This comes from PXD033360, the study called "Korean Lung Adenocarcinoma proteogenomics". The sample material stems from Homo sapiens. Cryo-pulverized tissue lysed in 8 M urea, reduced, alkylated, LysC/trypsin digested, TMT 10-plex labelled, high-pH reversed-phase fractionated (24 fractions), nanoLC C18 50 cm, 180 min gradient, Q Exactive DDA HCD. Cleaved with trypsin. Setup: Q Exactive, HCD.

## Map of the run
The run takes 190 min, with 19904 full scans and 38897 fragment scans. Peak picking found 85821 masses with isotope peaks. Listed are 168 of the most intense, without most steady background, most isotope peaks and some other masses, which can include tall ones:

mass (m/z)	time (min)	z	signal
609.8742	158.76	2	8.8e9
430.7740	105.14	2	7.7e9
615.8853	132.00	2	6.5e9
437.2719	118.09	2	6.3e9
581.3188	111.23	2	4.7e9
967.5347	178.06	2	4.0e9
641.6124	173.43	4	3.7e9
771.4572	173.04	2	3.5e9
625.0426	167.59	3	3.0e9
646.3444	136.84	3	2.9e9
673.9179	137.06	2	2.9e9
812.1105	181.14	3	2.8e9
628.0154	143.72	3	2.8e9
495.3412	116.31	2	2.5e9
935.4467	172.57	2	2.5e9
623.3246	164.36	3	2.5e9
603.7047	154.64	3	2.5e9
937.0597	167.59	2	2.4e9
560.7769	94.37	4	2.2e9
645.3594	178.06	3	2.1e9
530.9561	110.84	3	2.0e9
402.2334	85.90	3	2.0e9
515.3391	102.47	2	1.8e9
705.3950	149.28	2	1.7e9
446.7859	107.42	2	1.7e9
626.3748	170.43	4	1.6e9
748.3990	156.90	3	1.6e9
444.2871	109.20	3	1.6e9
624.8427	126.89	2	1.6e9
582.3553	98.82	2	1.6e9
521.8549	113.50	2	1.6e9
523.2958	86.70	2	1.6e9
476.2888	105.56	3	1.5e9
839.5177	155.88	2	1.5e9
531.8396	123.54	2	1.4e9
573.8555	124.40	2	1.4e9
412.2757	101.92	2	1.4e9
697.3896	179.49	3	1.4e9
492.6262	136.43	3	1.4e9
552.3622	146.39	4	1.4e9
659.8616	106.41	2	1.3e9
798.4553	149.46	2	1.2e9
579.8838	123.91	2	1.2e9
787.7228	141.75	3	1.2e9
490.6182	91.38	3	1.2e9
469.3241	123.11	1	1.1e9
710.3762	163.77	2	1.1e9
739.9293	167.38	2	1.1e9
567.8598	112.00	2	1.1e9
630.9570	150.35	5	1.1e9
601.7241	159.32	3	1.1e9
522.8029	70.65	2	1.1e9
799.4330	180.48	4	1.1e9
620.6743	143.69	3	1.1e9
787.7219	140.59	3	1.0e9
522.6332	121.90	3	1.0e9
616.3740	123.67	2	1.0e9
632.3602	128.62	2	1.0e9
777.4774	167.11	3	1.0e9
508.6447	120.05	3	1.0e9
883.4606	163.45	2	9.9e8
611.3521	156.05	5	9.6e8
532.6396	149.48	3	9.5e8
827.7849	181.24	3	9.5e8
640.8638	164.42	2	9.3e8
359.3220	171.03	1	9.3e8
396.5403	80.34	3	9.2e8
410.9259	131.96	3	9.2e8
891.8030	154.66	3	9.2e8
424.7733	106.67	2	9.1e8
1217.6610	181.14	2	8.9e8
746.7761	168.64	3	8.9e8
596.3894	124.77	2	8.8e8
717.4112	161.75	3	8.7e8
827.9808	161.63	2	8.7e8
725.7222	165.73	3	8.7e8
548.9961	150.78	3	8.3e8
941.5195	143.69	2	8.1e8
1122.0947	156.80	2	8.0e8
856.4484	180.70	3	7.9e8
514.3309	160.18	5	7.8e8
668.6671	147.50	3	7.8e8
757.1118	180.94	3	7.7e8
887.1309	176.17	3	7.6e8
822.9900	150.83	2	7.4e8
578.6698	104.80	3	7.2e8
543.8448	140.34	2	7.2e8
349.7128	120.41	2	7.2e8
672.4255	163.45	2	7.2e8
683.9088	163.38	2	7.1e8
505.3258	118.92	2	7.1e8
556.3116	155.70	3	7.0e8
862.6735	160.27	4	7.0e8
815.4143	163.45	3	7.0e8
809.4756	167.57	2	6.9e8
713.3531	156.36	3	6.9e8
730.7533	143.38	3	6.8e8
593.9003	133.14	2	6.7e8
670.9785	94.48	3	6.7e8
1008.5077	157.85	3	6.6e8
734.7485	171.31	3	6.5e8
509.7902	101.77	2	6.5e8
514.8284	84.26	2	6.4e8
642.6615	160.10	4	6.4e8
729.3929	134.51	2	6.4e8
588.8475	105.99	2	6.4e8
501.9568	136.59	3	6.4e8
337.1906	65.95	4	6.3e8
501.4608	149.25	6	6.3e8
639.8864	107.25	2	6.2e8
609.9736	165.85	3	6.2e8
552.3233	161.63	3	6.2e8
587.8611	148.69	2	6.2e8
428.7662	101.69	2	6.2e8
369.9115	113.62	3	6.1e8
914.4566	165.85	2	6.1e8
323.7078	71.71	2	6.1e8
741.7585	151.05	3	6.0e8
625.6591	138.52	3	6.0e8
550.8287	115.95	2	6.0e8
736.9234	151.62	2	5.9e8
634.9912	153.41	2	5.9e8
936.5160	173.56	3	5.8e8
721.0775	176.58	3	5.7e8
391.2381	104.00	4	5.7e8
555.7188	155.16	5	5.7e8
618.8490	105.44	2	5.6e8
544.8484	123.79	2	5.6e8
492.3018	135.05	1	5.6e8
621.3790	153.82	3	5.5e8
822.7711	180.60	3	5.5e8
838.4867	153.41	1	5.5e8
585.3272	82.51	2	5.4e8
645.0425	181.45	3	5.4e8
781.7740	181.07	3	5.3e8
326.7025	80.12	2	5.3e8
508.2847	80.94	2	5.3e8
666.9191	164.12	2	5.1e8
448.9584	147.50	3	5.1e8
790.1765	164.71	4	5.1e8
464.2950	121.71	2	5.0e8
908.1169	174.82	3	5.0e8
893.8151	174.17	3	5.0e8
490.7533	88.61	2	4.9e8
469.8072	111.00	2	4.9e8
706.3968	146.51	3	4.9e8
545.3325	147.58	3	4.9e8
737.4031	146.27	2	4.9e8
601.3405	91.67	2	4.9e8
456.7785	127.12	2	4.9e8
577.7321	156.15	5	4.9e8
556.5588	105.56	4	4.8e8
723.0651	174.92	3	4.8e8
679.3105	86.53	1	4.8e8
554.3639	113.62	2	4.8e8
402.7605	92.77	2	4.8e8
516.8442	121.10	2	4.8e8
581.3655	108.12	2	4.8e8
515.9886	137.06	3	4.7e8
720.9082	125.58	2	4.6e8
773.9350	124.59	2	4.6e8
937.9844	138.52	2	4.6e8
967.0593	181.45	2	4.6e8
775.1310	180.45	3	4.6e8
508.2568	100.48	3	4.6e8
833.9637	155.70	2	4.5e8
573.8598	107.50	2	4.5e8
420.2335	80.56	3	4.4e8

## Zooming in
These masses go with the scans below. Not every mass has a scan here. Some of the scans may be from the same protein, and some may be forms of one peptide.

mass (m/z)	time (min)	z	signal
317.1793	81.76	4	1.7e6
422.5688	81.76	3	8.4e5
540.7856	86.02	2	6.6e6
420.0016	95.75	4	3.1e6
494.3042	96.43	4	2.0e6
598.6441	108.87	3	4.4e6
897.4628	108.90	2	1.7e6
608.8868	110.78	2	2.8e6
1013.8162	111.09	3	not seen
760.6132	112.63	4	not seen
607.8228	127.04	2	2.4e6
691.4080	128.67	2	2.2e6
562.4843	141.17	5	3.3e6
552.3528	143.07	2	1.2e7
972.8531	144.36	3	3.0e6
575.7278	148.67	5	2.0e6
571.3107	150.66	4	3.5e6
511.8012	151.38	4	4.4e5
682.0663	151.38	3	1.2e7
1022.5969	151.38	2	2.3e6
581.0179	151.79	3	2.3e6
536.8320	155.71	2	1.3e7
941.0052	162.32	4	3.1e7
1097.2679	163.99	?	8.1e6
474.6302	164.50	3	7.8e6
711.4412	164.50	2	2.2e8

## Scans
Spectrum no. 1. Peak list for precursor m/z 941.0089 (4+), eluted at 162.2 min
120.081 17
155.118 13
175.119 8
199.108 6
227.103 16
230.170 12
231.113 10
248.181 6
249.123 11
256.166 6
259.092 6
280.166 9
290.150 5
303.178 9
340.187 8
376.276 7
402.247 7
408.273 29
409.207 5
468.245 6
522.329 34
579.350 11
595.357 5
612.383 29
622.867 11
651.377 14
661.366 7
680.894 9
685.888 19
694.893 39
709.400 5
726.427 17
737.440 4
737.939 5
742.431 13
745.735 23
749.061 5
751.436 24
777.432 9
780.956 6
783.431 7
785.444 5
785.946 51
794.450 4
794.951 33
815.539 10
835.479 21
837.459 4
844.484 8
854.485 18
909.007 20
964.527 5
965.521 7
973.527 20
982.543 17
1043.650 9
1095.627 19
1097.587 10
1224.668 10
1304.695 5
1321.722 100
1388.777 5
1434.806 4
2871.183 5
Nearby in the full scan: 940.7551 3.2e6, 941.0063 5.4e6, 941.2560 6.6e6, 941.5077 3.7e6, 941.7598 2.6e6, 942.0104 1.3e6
Possible sequences:
1. [TMT6plex]-K[TMT6plex]LDLDNSGSLSVEEFM[Oxidation]SLPELQQNPLVQR (confidence 90%)
Protein: Calcineurin subunit B type 1 (PPP3R1, P63098)
Matched peaks:
120.081 → imm(F)
175.119 → y1
199.108 → internal PE-CO
227.103 → internal PE
230.170 → whole tag
259.092 → internal EE
303.178 → y2
340.187 → internal LPE
402.247 → y3
408.273 → b3^2
468.245 → internal PELQ
522.329 → b5^2
579.350 → b6^2
595.357 → y5-NH3
612.383 → y5
622.867 → b7^2
651.377 → b8^2
661.366 → y11^2
685.888 → b9-H2O^2
694.893 → b9^2
709.400 → y6-NH3
726.427 → y6
742.431 → b10-H2O^2
751.436 → b10^2
785.946 → b11-H2O^2
794.951 → b11^2
815.539 → b3
835.479 → b12-H2O^2
837.459 → y7-NH3
844.484 → b12^2
854.485 → y7
909.007 → b13^2
964.527 → b14-H2O^2
965.521 → y8-NH3
973.527 → b14^2
982.543 → y8
1043.650 → b5
1095.627 → y9
1224.668 → y10
1304.695 → y11-NH3
1321.722 → y11
1388.777 → b9
1434.806 → y12

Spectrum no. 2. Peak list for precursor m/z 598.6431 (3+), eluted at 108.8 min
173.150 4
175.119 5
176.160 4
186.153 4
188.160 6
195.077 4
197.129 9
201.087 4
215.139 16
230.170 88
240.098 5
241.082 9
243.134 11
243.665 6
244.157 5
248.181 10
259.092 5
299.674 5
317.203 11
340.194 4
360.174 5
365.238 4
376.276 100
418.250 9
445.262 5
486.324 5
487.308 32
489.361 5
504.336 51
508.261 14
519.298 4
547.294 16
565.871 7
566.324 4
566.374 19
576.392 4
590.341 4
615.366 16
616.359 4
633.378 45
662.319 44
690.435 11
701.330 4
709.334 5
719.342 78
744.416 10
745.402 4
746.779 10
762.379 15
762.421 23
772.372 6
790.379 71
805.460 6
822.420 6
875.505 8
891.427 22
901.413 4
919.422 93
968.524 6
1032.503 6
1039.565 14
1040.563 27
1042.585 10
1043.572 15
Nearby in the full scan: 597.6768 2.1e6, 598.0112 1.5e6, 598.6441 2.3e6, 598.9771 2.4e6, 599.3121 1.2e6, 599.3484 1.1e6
Possible sequences:
1. [TMT6plex]-STEDGAELEEQK[TMT6plex] (confidence 99%)
Protein: Protein AHNAK2 (AHNAK2, Q8IVF2)
Matched peaks:
201.087 → internal AE
215.139 → internal EL-CO
230.170 → whole tag
241.082 → internal EE-H2O
243.134 → internal EL
244.157 → y2-NH3^2
259.092 → internal EE
317.203 → b1
376.276 → y1
418.250 → b2
486.324 → y2-H2O
487.308 → y2-NH3
504.336 → y2
519.298 → a3
547.294 → b3
615.366 → y3-H2O
633.378 → y3
662.319 → b4
701.330 → b5-H2O
719.342 → b5
744.416 → y4-H2O
762.379 → a6
762.421 → y4
772.372 → b6-H2O
790.379 → b6
875.505 → y5
891.427 → a7
901.413 → b7-H2O
919.422 → b7
1032.503 → b8

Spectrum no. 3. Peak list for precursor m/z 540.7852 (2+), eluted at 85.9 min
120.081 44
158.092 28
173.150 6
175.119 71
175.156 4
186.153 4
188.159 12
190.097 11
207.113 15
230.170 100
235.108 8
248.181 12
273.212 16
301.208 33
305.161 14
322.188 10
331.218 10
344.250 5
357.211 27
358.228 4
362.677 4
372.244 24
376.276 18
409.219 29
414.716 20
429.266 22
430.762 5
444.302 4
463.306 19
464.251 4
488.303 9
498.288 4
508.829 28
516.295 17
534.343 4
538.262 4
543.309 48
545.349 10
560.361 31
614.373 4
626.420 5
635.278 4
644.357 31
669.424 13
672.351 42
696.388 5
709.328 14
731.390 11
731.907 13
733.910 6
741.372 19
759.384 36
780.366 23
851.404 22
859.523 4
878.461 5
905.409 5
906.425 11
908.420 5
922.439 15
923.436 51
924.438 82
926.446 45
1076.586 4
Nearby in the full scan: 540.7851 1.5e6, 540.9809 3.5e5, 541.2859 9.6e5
Possible sequences:
1. [TMT6plex]-AAGNESFR (confidence 99%)
Protein: Mitochondrial import receptor subunit TOM34 (TOMM34, Q15785)
Matched peaks:
120.081 → imm(F)
158.092 → y1-NH3
175.119 → y1
207.113 → internal SF-CO
230.170 → whole tag
235.108 → internal SF
273.212 → a1
301.208 → b1
305.161 → y2-NH3
322.188 → y2
344.250 → a2
372.244 → b2
409.219 → y3
429.266 → b3
538.262 → y4
543.309 → b4
635.278 → y5-NH3
644.357 → a5
672.351 → b5
709.328 → y6
731.390 → a6
741.372 → b6-H2O
759.384 → b6
780.366 → y7

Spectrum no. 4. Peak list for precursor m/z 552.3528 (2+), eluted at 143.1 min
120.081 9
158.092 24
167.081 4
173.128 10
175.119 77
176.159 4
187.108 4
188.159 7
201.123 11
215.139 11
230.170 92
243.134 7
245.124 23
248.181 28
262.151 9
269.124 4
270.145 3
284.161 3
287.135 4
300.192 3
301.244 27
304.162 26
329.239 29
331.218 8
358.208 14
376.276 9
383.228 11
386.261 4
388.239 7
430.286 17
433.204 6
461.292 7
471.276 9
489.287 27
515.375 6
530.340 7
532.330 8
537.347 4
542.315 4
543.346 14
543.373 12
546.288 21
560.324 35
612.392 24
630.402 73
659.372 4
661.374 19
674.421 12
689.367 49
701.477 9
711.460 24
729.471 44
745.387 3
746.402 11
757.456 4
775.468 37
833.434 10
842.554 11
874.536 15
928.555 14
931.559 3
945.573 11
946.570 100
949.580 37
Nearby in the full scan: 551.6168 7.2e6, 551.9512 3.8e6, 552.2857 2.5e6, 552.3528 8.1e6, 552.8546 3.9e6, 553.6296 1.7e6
Possible sequences:
1. [TMT6plex]-VTLSVLSR (confidence 99%)
Protein: Pirin (PIR, O00625)
Matched peaks:
158.092 → y1-NH3
173.128 → internal LS-CO
175.119 → y1
187.108 → internal SV
201.123 → internal LS
215.139 → internal TL
230.170 → whole tag
245.124 → y2-NH3
262.151 → y2
300.192 → internal LSV
301.244 → a1
329.239 → b1
358.208 → y3-NH3
388.239 → y7^2
430.286 → b2
515.375 → a3
543.346 → precursor-H2O^2
543.373 → b3
612.392 → b4-H2O
630.402 → b4
674.421 → y6
701.477 → a5
711.460 → b5-H2O
729.471 → b5
757.456 → y7-H2O
775.468 → y7
842.554 → b6

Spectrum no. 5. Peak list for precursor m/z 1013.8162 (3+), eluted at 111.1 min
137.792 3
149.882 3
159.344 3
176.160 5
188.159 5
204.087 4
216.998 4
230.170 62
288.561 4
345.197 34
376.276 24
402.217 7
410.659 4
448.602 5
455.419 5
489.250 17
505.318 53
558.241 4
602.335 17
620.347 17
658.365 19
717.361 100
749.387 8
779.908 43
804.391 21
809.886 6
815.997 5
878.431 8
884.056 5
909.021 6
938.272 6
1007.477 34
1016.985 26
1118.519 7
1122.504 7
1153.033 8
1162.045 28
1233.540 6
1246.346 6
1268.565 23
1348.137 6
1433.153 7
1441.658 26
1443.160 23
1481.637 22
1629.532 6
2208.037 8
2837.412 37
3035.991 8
Possible sequences:
1. [TMT6plex]-N[Deamidated]GSLDSPGK[TMT6plex]QDTEEDEEEDEK[TMT6plex] (confidence 99%)
Protein: Nuclear migration protein nudC (NUDC, Q9Y266)
Matched peaks:
230.170 → whole tag
345.197 → b1
376.276 → y1
402.217 → b2
489.250 → b3
505.318 → y2
602.335 → b4
620.347 → y3
658.365 → b9^2
717.361 → b5
749.387 → y4
779.908 → b11^2
804.391 → b6
878.431 → y5
1007.477 → y6
1016.985 → b15^2
1118.519 → y15^2
1122.504 → y7
1153.033 → y16-H2O^2
1162.045 → y16^2
1233.540 → y8-H2O
1348.137 → y20^2
1481.637 → y10

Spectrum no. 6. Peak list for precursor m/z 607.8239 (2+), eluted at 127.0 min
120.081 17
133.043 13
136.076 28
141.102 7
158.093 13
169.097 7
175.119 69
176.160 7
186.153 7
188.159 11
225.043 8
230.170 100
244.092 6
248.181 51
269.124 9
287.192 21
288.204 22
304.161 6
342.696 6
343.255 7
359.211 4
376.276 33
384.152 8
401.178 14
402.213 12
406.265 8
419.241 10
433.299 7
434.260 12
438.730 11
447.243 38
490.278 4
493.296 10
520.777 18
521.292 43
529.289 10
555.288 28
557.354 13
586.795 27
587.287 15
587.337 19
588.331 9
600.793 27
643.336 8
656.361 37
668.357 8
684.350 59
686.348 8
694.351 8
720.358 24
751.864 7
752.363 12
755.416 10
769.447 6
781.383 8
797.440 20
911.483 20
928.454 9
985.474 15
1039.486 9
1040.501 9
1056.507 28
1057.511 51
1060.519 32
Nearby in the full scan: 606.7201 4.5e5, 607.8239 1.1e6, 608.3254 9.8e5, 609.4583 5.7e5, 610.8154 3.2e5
Possible sequences:
1. [TMT6plex]-GFSYLNER (confidence 99%)
Protein: Rapamycin-insensitive companion of mTOR (RICTOR, Q6R327)
Matched peaks:
120.081 → imm(F)
136.076 → imm(Y)
158.093 → y1-NH3
175.119 → y1
230.170 → whole tag
287.192 → b1
304.161 → y2
401.178 → y3-NH3
406.265 → a2
434.260 → b2
493.296 → a3
521.292 → b3
656.361 → a4
684.350 → b4
694.351 → y5
769.447 → a5
781.383 → y6
797.440 → b5
911.483 → b6
928.454 → y7

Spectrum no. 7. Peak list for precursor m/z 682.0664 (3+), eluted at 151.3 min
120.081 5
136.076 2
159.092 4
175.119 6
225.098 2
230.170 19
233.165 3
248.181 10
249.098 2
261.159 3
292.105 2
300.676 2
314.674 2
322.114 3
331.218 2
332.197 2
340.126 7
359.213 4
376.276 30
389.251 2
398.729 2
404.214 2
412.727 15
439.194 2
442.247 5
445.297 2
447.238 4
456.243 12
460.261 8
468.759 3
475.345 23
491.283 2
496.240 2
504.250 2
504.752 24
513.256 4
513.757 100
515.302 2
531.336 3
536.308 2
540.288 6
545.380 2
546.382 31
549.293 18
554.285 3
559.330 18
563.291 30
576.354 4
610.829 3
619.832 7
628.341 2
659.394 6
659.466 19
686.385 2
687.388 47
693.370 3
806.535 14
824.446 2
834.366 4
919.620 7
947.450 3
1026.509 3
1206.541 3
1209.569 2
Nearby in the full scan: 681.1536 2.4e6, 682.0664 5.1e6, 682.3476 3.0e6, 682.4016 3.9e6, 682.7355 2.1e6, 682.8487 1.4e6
Possible sequences:
1. [TMT6plex]-ETVQHSDVLFLAVK[TMT6plex] (confidence 99%)
Protein: Pyrroline-5-carboxylate reductase 1, mitochondrial (PYCR1, P32322)
Matched peaks:
120.081 → imm(F)
225.098 → internal HS
230.170 → whole tag
233.165 → internal LF-CO
261.159 → internal LF
322.114 → internal HSD-H2O
331.218 → a1
332.197 → internal FLA
340.126 → internal HSD
359.213 → b1
376.276 → y1
404.214 → b5-NH3^2
412.727 → b5^2
439.194 → internal HSDV
442.247 → b2-H2O
447.238 → b6-H2O^2
456.243 → b6^2
460.261 → b2
475.345 → y2
504.752 → b7-H2O^2
513.757 → b7^2
531.336 → a3
546.382 → y3
554.285 → b8-H2O^2
559.330 → b3
563.291 → b8^2
610.829 → b9-H2O^2
619.832 → b9^2
659.394 → a4
659.466 → y4
687.388 → b4
693.370 → b10^2
806.535 → y5
824.446 → b5
919.620 → y6
1026.509 → b7

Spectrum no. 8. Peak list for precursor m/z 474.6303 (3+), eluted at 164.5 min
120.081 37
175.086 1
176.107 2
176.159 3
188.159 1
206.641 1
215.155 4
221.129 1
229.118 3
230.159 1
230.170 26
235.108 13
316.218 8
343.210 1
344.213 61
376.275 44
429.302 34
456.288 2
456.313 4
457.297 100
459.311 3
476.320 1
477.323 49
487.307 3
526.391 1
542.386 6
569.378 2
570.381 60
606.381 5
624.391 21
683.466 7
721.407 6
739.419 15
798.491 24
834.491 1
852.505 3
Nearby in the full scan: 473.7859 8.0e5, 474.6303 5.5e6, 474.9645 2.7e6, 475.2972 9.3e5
Possible sequences:
1. [TMT6plex]-NILIDFTK[TMT6plex] (confidence 99%)
Protein: Hexokinase-1 (HK1, P19367) (or a close relative)
Matched peaks:
120.081 → imm(F)
229.118 → internal ID
230.159 → y2-H2O^2
230.170 → whole tag
316.218 → a1
344.213 → b1
376.275 → y1
429.302 → a2
457.297 → b2
459.311 → y2-H2O
477.323 → y2
542.386 → a3
570.381 → b3
606.381 → y3-H2O
624.391 → y3
683.466 → b4
721.407 → y4-H2O
739.419 → y4
798.491 → b5
834.491 → y5-H2O
852.505 → y5

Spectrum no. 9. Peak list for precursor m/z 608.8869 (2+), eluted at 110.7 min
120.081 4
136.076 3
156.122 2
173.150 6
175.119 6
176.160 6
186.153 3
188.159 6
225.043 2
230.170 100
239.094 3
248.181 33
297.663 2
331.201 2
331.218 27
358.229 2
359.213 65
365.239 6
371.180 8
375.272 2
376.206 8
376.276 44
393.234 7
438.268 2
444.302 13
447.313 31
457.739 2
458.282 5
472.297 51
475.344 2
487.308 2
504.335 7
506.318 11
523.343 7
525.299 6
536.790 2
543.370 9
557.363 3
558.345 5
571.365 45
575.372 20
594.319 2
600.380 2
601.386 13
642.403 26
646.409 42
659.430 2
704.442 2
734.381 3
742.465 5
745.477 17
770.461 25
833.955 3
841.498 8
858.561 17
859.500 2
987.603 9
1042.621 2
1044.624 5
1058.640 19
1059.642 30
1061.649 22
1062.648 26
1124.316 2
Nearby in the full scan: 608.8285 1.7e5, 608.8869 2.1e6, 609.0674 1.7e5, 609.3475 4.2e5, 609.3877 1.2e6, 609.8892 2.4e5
Possible sequences:
1. [TMT6plex]-ELVAQAK[TMT6plex] (confidence 99%)
Protein: Bcl-2-related ovarian killer protein (BOK, Q9UMX3)
Matched peaks:
230.170 → whole tag
331.218 → a1
359.213 → b1
376.276 → y1
444.302 → a2
447.313 → y2
472.297 → b2
543.370 → a3
557.363 → y3-H2O
558.345 → y3-NH3
571.365 → b3
575.372 → y3
642.403 → b4
646.409 → y4
742.465 → a5
745.477 → y5
770.461 → b5
841.498 → b6
858.561 → y6

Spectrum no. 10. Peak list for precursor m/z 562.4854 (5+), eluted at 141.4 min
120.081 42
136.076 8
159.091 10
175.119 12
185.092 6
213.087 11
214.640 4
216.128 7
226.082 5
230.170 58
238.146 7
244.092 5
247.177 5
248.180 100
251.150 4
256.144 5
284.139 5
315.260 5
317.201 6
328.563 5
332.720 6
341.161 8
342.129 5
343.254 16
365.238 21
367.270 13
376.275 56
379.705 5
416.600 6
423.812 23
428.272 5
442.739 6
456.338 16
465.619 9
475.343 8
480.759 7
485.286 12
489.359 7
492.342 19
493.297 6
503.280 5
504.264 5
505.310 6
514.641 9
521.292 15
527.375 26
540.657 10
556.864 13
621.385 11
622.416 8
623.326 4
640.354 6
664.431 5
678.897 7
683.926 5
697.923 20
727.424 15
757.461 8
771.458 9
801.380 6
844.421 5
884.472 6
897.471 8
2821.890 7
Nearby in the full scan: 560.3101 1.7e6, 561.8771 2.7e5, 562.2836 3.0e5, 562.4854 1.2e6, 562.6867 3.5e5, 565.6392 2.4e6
Possible sequences:
1. [TMT6plex]-QYPWGVVQVENENHC[Carbamidomethyl]DFVK[TMT6plex] selected as M+2 (confidence 35%)
2. [TMT6plex]-QYPWGVVQVENEN[Deamidated]HC[Carbamidomethyl]DFVK[TMT6plex] selected as M+1 (confidence 25%)
3. [TMT6plex]-QYPWGVVQVEN[Deamidated]ENHC[Carbamidomethyl]DFVK[TMT6plex] selected as M+1 (confidence 20%)
4. [TMT6plex]-QYPWGVVQ[Deamidated]VENENHC[Carbamidomethyl]DFVK[TMT6plex] selected as M+1 (confidence 5%)
The 1 Da shift has two readings: isotope or deamidation.
Protein: Septin-8 (SEPTIN8, Q92599) (or a close relative)
Matched peaks (best match):
120.081 → imm(F)
136.076 → imm(Y)
159.091 → imm(W)
230.170 → whole tag
341.161 → internal PWG
376.275 → y1
475.343 → y2
493.297 → a2
503.280 → b2-H2O
504.264 → b2-NH3
521.292 → b2
622.416 → y3
801.380 → y11-H2O^2
844.421 → b5-NH3
897.471 → y5

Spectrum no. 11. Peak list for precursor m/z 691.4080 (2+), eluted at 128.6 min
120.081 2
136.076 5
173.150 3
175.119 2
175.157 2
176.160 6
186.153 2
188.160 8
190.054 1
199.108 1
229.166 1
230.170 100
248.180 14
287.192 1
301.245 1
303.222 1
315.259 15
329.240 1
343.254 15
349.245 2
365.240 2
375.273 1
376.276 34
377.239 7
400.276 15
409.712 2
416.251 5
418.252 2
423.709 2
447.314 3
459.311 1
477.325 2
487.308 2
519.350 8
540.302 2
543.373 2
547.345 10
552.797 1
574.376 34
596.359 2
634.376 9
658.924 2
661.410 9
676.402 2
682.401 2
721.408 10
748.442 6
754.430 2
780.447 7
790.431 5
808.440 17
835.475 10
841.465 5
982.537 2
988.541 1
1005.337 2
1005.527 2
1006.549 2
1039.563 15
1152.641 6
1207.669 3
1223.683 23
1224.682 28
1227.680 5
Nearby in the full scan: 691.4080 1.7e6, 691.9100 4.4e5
Possible sequences:
1. [TMT6plex]-LGFSSSPTK[TMT6plex] (confidence 99%)
Protein: Protein AHNAK2 (AHNAK2, Q8IVF2)
Matched peaks:
120.081 → imm(F)
199.108 → internal PT
230.170 → whole tag
315.259 → a1
343.254 → b1
376.276 → y1
400.276 → b2
459.311 → y2-H2O
477.325 → y2
519.350 → a3
547.345 → b3
574.376 → y3
634.376 → b4
661.410 → y4
682.401 → precursor-H2O^2
721.408 → b5
748.442 → y5
780.447 → a6
790.431 → b6-H2O
808.440 → b6
835.475 → y6
982.537 → y7
1006.549 → b8
1039.563 → y8

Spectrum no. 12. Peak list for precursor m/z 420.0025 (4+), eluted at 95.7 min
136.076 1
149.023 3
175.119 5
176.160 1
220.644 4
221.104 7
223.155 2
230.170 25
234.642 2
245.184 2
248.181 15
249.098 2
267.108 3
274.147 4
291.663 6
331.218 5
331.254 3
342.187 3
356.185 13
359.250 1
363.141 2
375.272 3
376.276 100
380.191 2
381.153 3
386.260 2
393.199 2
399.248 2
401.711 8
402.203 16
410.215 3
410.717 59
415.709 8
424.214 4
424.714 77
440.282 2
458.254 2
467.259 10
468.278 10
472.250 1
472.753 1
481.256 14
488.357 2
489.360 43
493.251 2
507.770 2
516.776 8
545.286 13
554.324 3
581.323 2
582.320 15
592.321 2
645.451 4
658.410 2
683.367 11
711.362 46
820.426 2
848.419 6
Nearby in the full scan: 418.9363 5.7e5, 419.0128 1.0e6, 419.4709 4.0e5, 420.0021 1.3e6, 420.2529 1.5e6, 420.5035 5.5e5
Possible sequences:
1. [TMT6plex]-THNEHLAGVLK[TMT6plex] (confidence 99%)
Protein: Transcription initiation factor IIE subunit beta (GTF2E2, P29084)
Matched peaks:
230.170 → whole tag
234.642 → b2^2
245.184 → y2^2
249.098 → internal EH-H2O
267.108 → internal EH
291.663 → b3^2
331.218 → b1
356.185 → b4^2
359.250 → y1-NH3
363.141 → internal HNE-H2O
376.276 → y1
380.191 → internal EHL
381.153 → internal HNE
415.709 → b5-H2O^2
424.714 → b5^2
440.282 → a2
468.278 → b2
472.250 → b6-H2O^2
472.753 → b6-H2O^2 isotope
481.256 → b6^2
489.360 → y2
507.770 → b7-H2O^2
516.776 → b7^2
545.286 → b8^2
554.324 → a3
582.320 → b3
645.451 → y4
683.367 → a4
711.362 → b4
820.426 → a5
848.419 → b5

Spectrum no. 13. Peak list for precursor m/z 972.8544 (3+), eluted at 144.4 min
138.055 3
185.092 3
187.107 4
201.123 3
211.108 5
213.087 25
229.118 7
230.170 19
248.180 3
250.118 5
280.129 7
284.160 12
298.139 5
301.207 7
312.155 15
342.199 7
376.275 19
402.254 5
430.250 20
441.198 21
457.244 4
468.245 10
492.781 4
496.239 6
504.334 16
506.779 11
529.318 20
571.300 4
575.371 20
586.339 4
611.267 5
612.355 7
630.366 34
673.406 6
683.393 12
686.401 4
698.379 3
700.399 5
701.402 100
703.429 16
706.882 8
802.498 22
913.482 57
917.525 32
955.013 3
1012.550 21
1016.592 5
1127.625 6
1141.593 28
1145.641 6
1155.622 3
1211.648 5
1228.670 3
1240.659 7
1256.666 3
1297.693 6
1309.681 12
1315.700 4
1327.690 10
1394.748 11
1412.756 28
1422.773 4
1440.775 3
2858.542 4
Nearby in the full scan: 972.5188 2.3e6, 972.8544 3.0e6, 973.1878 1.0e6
Possible sequences:
1. [TMT6plex]-AEVTAPDVEVSLPSM[Oxidation]EVDVQAQK[TMT6plex] (confidence 90%)
Protein: Protein AHNAK2 (AHNAK2, Q8IVF2)
Matched peaks:
185.092 → internal PS
187.107 → internal VS
201.123 → internal VT
211.108 → internal EV-H2O
213.087 → internal PD
229.118 → internal EV
230.170 → whole tag
301.207 → b1
312.155 → internal PDV
376.275 → y1
402.254 → a2
430.250 → b2
441.198 → internal PDVE
504.334 → y2
529.318 → b3
575.371 → y3
612.355 → b4-H2O
630.366 → b4
673.406 → a5
683.393 → b5-H2O
686.401 → y4-NH3
701.402 → b5
703.429 → y4
802.498 → y5
913.482 → b7
917.525 → y6
1012.550 → b8
1016.592 → y7
1127.625 → y8-H2O
1141.593 → b9
1145.641 → y8
1228.670 → y9-CH4SO
1240.659 → b10
1309.681 → b11-H2O
1315.700 → y10-CH4SO
1327.690 → b11
1412.756 → y11-CH4SO
1422.773 → b12-H2O
1440.775 → b12

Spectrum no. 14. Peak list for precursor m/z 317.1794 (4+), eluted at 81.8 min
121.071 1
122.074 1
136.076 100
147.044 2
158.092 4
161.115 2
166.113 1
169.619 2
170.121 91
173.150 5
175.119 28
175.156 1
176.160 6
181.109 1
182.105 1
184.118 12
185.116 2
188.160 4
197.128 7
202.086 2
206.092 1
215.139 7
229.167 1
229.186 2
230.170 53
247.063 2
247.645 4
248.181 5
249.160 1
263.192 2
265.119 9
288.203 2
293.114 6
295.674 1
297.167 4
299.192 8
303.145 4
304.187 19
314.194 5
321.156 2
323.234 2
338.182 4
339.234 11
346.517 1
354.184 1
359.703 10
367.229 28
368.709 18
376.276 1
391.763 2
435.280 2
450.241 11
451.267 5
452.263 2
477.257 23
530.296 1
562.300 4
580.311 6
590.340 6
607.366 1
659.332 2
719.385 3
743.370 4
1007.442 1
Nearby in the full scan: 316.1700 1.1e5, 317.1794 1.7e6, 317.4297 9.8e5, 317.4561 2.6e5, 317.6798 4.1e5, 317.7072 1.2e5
Possible sequences:
1. [TMT6plex]-HYELYRR (confidence 99%)
Protein: Septin-8 (SEPTIN8, Q92599) (or a close relative)
Matched peaks:
136.076 → imm(Y)
158.092 → y1-NH3
166.113 → y2^2
175.119 → y1
184.118 → b1^2
230.170 → whole tag
247.645 → y3^2
265.119 → internal YE-CO
293.114 → internal YE
295.674 → y4-NH3^2
304.187 → y4^2
314.194 → y2-NH3
339.234 → a1
359.703 → y5-H2O^2
367.229 → b1
368.709 → y5^2
450.241 → y6^2
477.257 → y3-NH3
530.296 → b2
562.300 → internal ELYR
590.340 → y4-NH3
607.366 → y4
659.332 → b3
719.385 → y5-NH3

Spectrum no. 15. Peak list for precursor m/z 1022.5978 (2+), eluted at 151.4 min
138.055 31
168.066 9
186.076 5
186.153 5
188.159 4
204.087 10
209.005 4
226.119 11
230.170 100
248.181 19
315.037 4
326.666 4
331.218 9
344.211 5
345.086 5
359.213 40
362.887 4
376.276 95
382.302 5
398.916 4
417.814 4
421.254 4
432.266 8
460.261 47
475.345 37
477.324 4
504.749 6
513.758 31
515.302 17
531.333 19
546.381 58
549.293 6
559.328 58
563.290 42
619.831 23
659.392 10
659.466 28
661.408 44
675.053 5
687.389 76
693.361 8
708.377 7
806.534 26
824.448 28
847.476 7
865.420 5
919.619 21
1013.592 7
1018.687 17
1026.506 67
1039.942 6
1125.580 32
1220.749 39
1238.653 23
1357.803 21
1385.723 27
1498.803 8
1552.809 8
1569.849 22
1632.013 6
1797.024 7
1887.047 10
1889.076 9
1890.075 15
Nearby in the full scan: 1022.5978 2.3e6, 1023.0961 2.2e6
The same neutral mass as scan 7, at another charge and at about the same time. The peaks in common include scan 7's b9^2, b10^2, y1, y2, y3, y4, y5 and y6.
Possible sequences:
1. [TMT6plex]-ETVQHSDVLFLAVK[TMT6plex] (confidence 99%)
Protein: Pyrroline-5-carboxylate reductase 1, mitochondrial (PYCR1, P32322)
Matched peaks:
230.170 → whole tag
331.218 → a1
359.213 → b1
376.276 → y1
432.266 → a2
460.261 → b2
475.345 → y2
504.749 → b7-H2O^2
513.758 → b7^2
531.333 → a3
546.381 → y3
559.328 → b3
563.290 → b8^2
619.831 → b9^2
659.392 → a4
659.466 → y4
687.389 → b4
693.361 → b10^2
806.534 → y5
824.448 → b5
919.619 → y6
1013.592 → precursor-H2O^2
1018.687 → y7
1026.506 → b7
1125.580 → b8
1220.749 → y9
1238.653 → b9
1357.803 → y10
1385.723 → b10
1498.803 → b11
1552.809 → b12-NH3
1569.849 → b12

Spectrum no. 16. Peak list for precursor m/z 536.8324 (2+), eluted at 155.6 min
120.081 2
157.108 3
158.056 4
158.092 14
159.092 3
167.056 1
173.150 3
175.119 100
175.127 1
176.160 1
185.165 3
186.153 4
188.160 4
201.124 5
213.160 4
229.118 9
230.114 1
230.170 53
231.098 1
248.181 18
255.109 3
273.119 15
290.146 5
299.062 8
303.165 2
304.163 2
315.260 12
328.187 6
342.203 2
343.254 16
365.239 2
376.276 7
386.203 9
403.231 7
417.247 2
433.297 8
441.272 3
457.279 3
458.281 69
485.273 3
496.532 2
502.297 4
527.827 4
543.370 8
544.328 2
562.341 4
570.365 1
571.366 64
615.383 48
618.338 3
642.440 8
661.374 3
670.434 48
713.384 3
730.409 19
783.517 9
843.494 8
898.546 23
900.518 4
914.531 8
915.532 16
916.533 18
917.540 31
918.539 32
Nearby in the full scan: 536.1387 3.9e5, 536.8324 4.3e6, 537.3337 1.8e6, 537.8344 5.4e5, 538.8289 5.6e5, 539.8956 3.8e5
Possible sequences:
1. [TMT6plex]-IDLVLDR (confidence 99%)
Protein: Tubulin alpha-1A chain (TUBA1A, Q71U36) (or a close relative)
Matched peaks:
157.108 → y1-H2O
158.092 → y1-NH3
175.119 → y1
185.165 → internal LV-CO
201.124 → internal DL-CO
213.160 → internal LV
229.118 → internal DL
230.170 → whole tag
273.119 → y2-NH3
290.146 → y2
315.260 → a1
328.187 → internal DLV
343.254 → b1
386.203 → y3-NH3
403.231 → y3
441.272 → internal DLVL
458.281 → b2
485.273 → y4-NH3
502.297 → y4
527.827 → precursor-H2O^2
543.370 → a3
571.366 → b3
615.383 → y5
642.440 → a4
670.434 → b4
713.384 → y6-NH3
730.409 → y6
783.517 → b5
898.546 → b6

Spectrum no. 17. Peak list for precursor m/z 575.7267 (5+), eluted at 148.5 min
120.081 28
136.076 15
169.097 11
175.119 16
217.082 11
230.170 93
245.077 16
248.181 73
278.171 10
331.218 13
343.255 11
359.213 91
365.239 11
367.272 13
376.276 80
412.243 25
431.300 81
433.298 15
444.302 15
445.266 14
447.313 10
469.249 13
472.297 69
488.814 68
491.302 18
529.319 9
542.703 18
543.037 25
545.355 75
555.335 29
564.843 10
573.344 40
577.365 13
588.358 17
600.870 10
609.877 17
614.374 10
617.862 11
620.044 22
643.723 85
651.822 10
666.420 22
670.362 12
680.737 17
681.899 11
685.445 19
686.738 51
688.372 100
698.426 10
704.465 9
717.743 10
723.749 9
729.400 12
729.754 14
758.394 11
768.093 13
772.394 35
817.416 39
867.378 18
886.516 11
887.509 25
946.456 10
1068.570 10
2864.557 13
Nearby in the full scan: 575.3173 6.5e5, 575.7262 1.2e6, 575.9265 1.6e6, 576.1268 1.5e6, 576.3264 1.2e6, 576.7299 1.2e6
Possible sequences:
1. [TMT6plex]-ELTDEEAERLQLEIDQK[TMT6plex]K[TMT6plex] (confidence 99%)
Protein: Nuclear migration protein nudC (NUDC, Q9Y266)
Matched peaks:
217.082 → internal TD
230.170 → whole tag
245.077 → internal DE
331.218 → a1
359.213 → b1
367.272 → y2^2
376.276 → y1
431.300 → y3^2
444.302 → a2
472.297 → b2
488.814 → y4^2
545.355 → y5^2
555.335 → b3-H2O
573.344 → b3
600.870 → y6-H2O^2
609.877 → y6^2
620.044 → y11^3
643.723 → y12^3
651.822 → b9^2
666.420 → y7^2
670.362 → b4-H2O
686.738 → y13^3
688.372 → b4
729.754 → y14^3
768.093 → y15^3
772.394 → b11^2
817.416 → b5
946.456 → b6

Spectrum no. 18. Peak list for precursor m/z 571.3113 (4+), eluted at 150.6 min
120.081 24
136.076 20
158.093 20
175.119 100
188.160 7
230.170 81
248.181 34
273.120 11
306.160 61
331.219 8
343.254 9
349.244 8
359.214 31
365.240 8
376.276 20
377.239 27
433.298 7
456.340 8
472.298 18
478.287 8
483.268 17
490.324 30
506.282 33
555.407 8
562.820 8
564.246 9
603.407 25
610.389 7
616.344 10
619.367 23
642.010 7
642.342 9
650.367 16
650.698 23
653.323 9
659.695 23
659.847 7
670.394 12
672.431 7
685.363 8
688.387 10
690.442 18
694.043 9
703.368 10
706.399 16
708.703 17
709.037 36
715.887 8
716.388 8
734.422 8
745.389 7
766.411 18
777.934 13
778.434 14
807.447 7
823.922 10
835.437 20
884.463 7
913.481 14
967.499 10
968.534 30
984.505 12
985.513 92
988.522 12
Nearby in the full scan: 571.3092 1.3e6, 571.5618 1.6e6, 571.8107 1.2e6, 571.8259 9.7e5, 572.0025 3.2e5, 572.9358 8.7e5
Possible sequences:
1. [TMT6plex]-EFLSELQRK[TMT6plex]EEEMR (confidence 99%)
Protein: Septin-8 (SEPTIN8, Q92599)
Matched peaks:
120.081 → imm(F)
158.093 → y1-NH3
175.119 → y1
230.170 → whole tag
306.160 → y2
331.219 → a1
359.214 → b1
478.287 → a2
483.268 → y9^3
506.282 → b2
564.246 → y4
619.367 → b3
642.010 → y13^3
642.342 → y13^3 isotope
659.695 → b12^3
688.387 → b4-H2O
706.399 → b4
715.887 → y9-NH3^2
716.388 → y9-NH3^2 isotope
745.389 → internal K[TMT6plex]EEE
807.447 → a5
823.922 → y11-NH3^2
835.437 → b5

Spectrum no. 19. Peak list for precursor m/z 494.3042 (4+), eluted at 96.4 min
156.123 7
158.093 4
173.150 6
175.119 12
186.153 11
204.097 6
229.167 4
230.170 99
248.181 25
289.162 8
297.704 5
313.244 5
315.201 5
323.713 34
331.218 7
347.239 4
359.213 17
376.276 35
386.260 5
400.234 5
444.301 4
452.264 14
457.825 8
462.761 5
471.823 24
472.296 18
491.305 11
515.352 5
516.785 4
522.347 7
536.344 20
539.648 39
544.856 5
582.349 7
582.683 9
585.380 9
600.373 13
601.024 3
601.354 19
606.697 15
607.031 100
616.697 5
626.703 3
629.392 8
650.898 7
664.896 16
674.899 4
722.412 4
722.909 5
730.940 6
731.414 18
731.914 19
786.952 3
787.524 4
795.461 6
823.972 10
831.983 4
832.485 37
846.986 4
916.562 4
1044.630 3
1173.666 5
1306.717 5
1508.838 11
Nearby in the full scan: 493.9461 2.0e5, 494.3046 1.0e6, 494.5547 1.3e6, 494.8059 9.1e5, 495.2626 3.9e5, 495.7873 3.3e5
Possible sequences:
1. [TMT6plex]-EILK[TMT6plex]EQENRK[TMT6plex] (confidence 99%)
Protein: Parkinson disease protein 7 (PARK7, Q99497)
Matched peaks:
230.170 → whole tag
315.201 → y3-NH3^2
323.713 → y3^2
331.218 → a1
359.213 → b1
376.276 → y1
444.301 → a2
452.264 → y5^2
471.823 → b4^2
472.296 → b2
515.352 → y2-NH3
516.785 → y6^2
536.344 → b5^2
585.380 → b3
600.373 → b6^2
629.392 → y3-NH3
664.896 → b7^2

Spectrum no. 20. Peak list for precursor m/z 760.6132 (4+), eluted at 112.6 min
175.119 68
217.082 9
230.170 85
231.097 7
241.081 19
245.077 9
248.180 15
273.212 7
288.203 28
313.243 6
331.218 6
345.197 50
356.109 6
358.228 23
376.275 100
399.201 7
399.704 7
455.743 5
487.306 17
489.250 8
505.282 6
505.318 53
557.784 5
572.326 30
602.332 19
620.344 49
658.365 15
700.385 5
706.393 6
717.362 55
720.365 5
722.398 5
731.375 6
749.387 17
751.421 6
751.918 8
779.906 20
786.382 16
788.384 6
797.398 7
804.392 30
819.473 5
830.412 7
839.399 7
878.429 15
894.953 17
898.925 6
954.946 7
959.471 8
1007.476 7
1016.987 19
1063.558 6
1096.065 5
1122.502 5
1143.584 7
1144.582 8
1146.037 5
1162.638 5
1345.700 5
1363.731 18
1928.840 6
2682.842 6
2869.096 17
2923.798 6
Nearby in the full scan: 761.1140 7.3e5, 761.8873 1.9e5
The same neutral mass as scan 5, in a different charge state, but 2 min later. Shared peaks include that scan's b15^2, y1, y2, y3, y4, y5, y6 and y7.
Possible sequences:
1. [TMT6plex]-N[Deamidated]GSLDSPGK[TMT6plex]QDTEEDEEEDEK[TMT6plex] (confidence 99%)
Protein: Nuclear migration protein nudC (NUDC, Q9Y266)
Matched peaks:
217.082 → internal DT
230.170 → whole tag
231.097 → internal TE
245.077 → internal ED
345.197 → b1
376.275 → y1
487.306 → y2-H2O
489.250 → b3
505.318 → y2
602.332 → b4
620.344 → y3
658.365 → b9^2
717.362 → b5
722.398 → b10^2
731.375 → y4-H2O
749.387 → y4
779.906 → b11^2
786.382 → b6-H2O
804.392 → b6
878.429 → y5
894.953 → b13^2
959.471 → b14^2
1007.476 → y6
1016.987 → b15^2
1122.502 → y7
1146.037 → b17^2

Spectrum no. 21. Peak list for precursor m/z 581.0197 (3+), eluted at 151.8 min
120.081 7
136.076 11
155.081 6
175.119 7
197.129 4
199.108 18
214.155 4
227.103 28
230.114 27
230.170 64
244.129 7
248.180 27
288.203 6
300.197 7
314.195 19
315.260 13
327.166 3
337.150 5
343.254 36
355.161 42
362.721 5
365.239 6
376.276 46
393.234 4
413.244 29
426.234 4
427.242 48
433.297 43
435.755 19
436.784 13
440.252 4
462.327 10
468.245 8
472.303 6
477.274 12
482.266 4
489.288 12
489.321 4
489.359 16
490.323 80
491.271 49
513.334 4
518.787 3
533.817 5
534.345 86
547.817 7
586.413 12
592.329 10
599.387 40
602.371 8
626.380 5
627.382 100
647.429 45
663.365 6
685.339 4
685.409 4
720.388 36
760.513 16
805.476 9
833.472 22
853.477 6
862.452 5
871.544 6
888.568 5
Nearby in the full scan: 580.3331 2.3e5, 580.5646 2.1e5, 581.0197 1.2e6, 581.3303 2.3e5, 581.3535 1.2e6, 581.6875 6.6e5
Possible sequences:
1. [TMT6plex]-LFHPEQLITGK[TMT6plex] (confidence 90%)
2. [TMT6plex]-IFHPEQLITGK[TMT6plex] (confidence 10%)
The sequence fits with Ile and with Leu.
Protein: Tubulin alpha-1A chain (TUBA1A, Q71U36) (or a close relative)
Matched peaks (best match):
120.081 → imm(F)
199.108 → internal PE-CO
227.103 → internal PE
230.170 → whole tag
314.195 → b3^2
315.260 → a1
337.150 → internal PEQ-H2O
343.254 → b1
355.161 → internal PEQ
362.721 → b4^2
376.276 → y1
427.242 → b5^2
433.297 → y2
462.327 → a2
468.245 → internal PEQL
482.266 → b6-H2O^2
490.323 → b2
491.271 → b6^2
534.345 → y3
547.817 → b7^2
599.387 → a3
627.382 → b3
647.429 → y4
760.513 → y5
853.477 → b5
871.544 → y6-NH3
888.568 → y6

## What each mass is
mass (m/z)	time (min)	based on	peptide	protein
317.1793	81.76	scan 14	[TMT6plex]-HYELYRR	SEPTIN8 (or a close relative)
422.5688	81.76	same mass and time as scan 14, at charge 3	[TMT6plex]-HYELYRR	SEPTIN8 (or a close relative)
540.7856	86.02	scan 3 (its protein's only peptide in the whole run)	[TMT6plex]-AAGNESFR	TOMM34 (rests on one peptide)
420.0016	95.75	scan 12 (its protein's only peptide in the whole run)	[TMT6plex]-THNEHLAGVLK[TMT6plex]	GTF2E2 (rests on one peptide)
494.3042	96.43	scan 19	[TMT6plex]-EILK[TMT6plex]EQENRK[TMT6plex]	PARK7
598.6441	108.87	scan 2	[TMT6plex]-STEDGAELEEQK[TMT6plex]	AHNAK2
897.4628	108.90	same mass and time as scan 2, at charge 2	[TMT6plex]-STEDGAELEEQK[TMT6plex]	AHNAK2
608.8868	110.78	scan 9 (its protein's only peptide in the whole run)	[TMT6plex]-ELVAQAK[TMT6plex]	BOK (rests on one peptide)
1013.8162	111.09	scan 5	[TMT6plex]-N[Deamidated]GSLDSPGK[TMT6plex]QDTEEDEEEDEK[TMT6plex]	NUDC
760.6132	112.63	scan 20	[TMT6plex]-N[Deamidated]GSLDSPGK[TMT6plex]QDTEEDEEEDEK[TMT6plex]	NUDC
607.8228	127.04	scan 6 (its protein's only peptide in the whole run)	[TMT6plex]-GFSYLNER	RICTOR (rests on one peptide)
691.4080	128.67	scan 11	[TMT6plex]-LGFSSSPTK[TMT6plex]	AHNAK2
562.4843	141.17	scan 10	[TMT6plex]-QYPWGVVQVENENHC[Carbamidomethyl]DFVK[TMT6plex] selected as M+2 (uncertain)	SEPTIN8 (or a close relative)
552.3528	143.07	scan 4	[TMT6plex]-VTLSVLSR	PIR
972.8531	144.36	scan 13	[TMT6plex]-AEVTAPDVEVSLPSM[Oxidation]EVDVQAQK[TMT6plex]	AHNAK2
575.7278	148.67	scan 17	[TMT6plex]-ELTDEEAERLQLEIDQK[TMT6plex]K[TMT6plex]	NUDC
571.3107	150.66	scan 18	[TMT6plex]-EFLSELQRK[TMT6plex]EEEMR	SEPTIN8
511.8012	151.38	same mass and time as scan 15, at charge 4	[TMT6plex]-ETVQHSDVLFLAVK[TMT6plex]	PYCR1
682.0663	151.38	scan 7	[TMT6plex]-ETVQHSDVLFLAVK[TMT6plex]	PYCR1
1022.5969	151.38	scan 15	[TMT6plex]-ETVQHSDVLFLAVK[TMT6plex]	PYCR1
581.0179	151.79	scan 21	[TMT6plex]-LFHPEQLITGK[TMT6plex]	TUBA1A (or a close relative)
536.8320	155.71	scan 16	[TMT6plex]-IDLVLDR	TUBA1A (or a close relative)
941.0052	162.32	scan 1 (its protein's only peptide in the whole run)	[TMT6plex]-K[TMT6plex]LDLDNSGSLSVEEFM[Oxidation]SLPELQQNPLVQR	PPP3R1 (rests on one peptide)
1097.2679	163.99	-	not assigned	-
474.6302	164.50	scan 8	[TMT6plex]-NILIDFTK[TMT6plex]	HK1 (or a close relative)
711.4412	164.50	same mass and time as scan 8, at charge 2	[TMT6plex]-NILIDFTK[TMT6plex]	HK1 (or a close relative)

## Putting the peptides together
- Scans 2, 11 and 13: 3 peptides of Protein AHNAK2 (AHNAK2, Q8IVF2). These scans cover residues 1940-1962, 5702-5710 and 5714-5725 of its 5795 residues.
- Scans 5, 17 and 20: 2 peptides of Nuclear migration protein nudC (NUDC, Q9Y266). These scans cover residues 106-123 and 134-154 of its 331 residues.
- Scans 10, 14 and 18: 3 peptides of Septin-8 (SEPTIN8, Q92599). These scans cover residues 257-275, 296-302 and 332-345 of its 483 residues. 2 of the peptides could also come from a close relative.
- Scans 16 and 21: 2 peptides of Tubulin alpha-1A chain (TUBA1A, Q71U36). These scans cover residues 86-96 and 115-121 of its 451 residues. Each could also come from a close relative.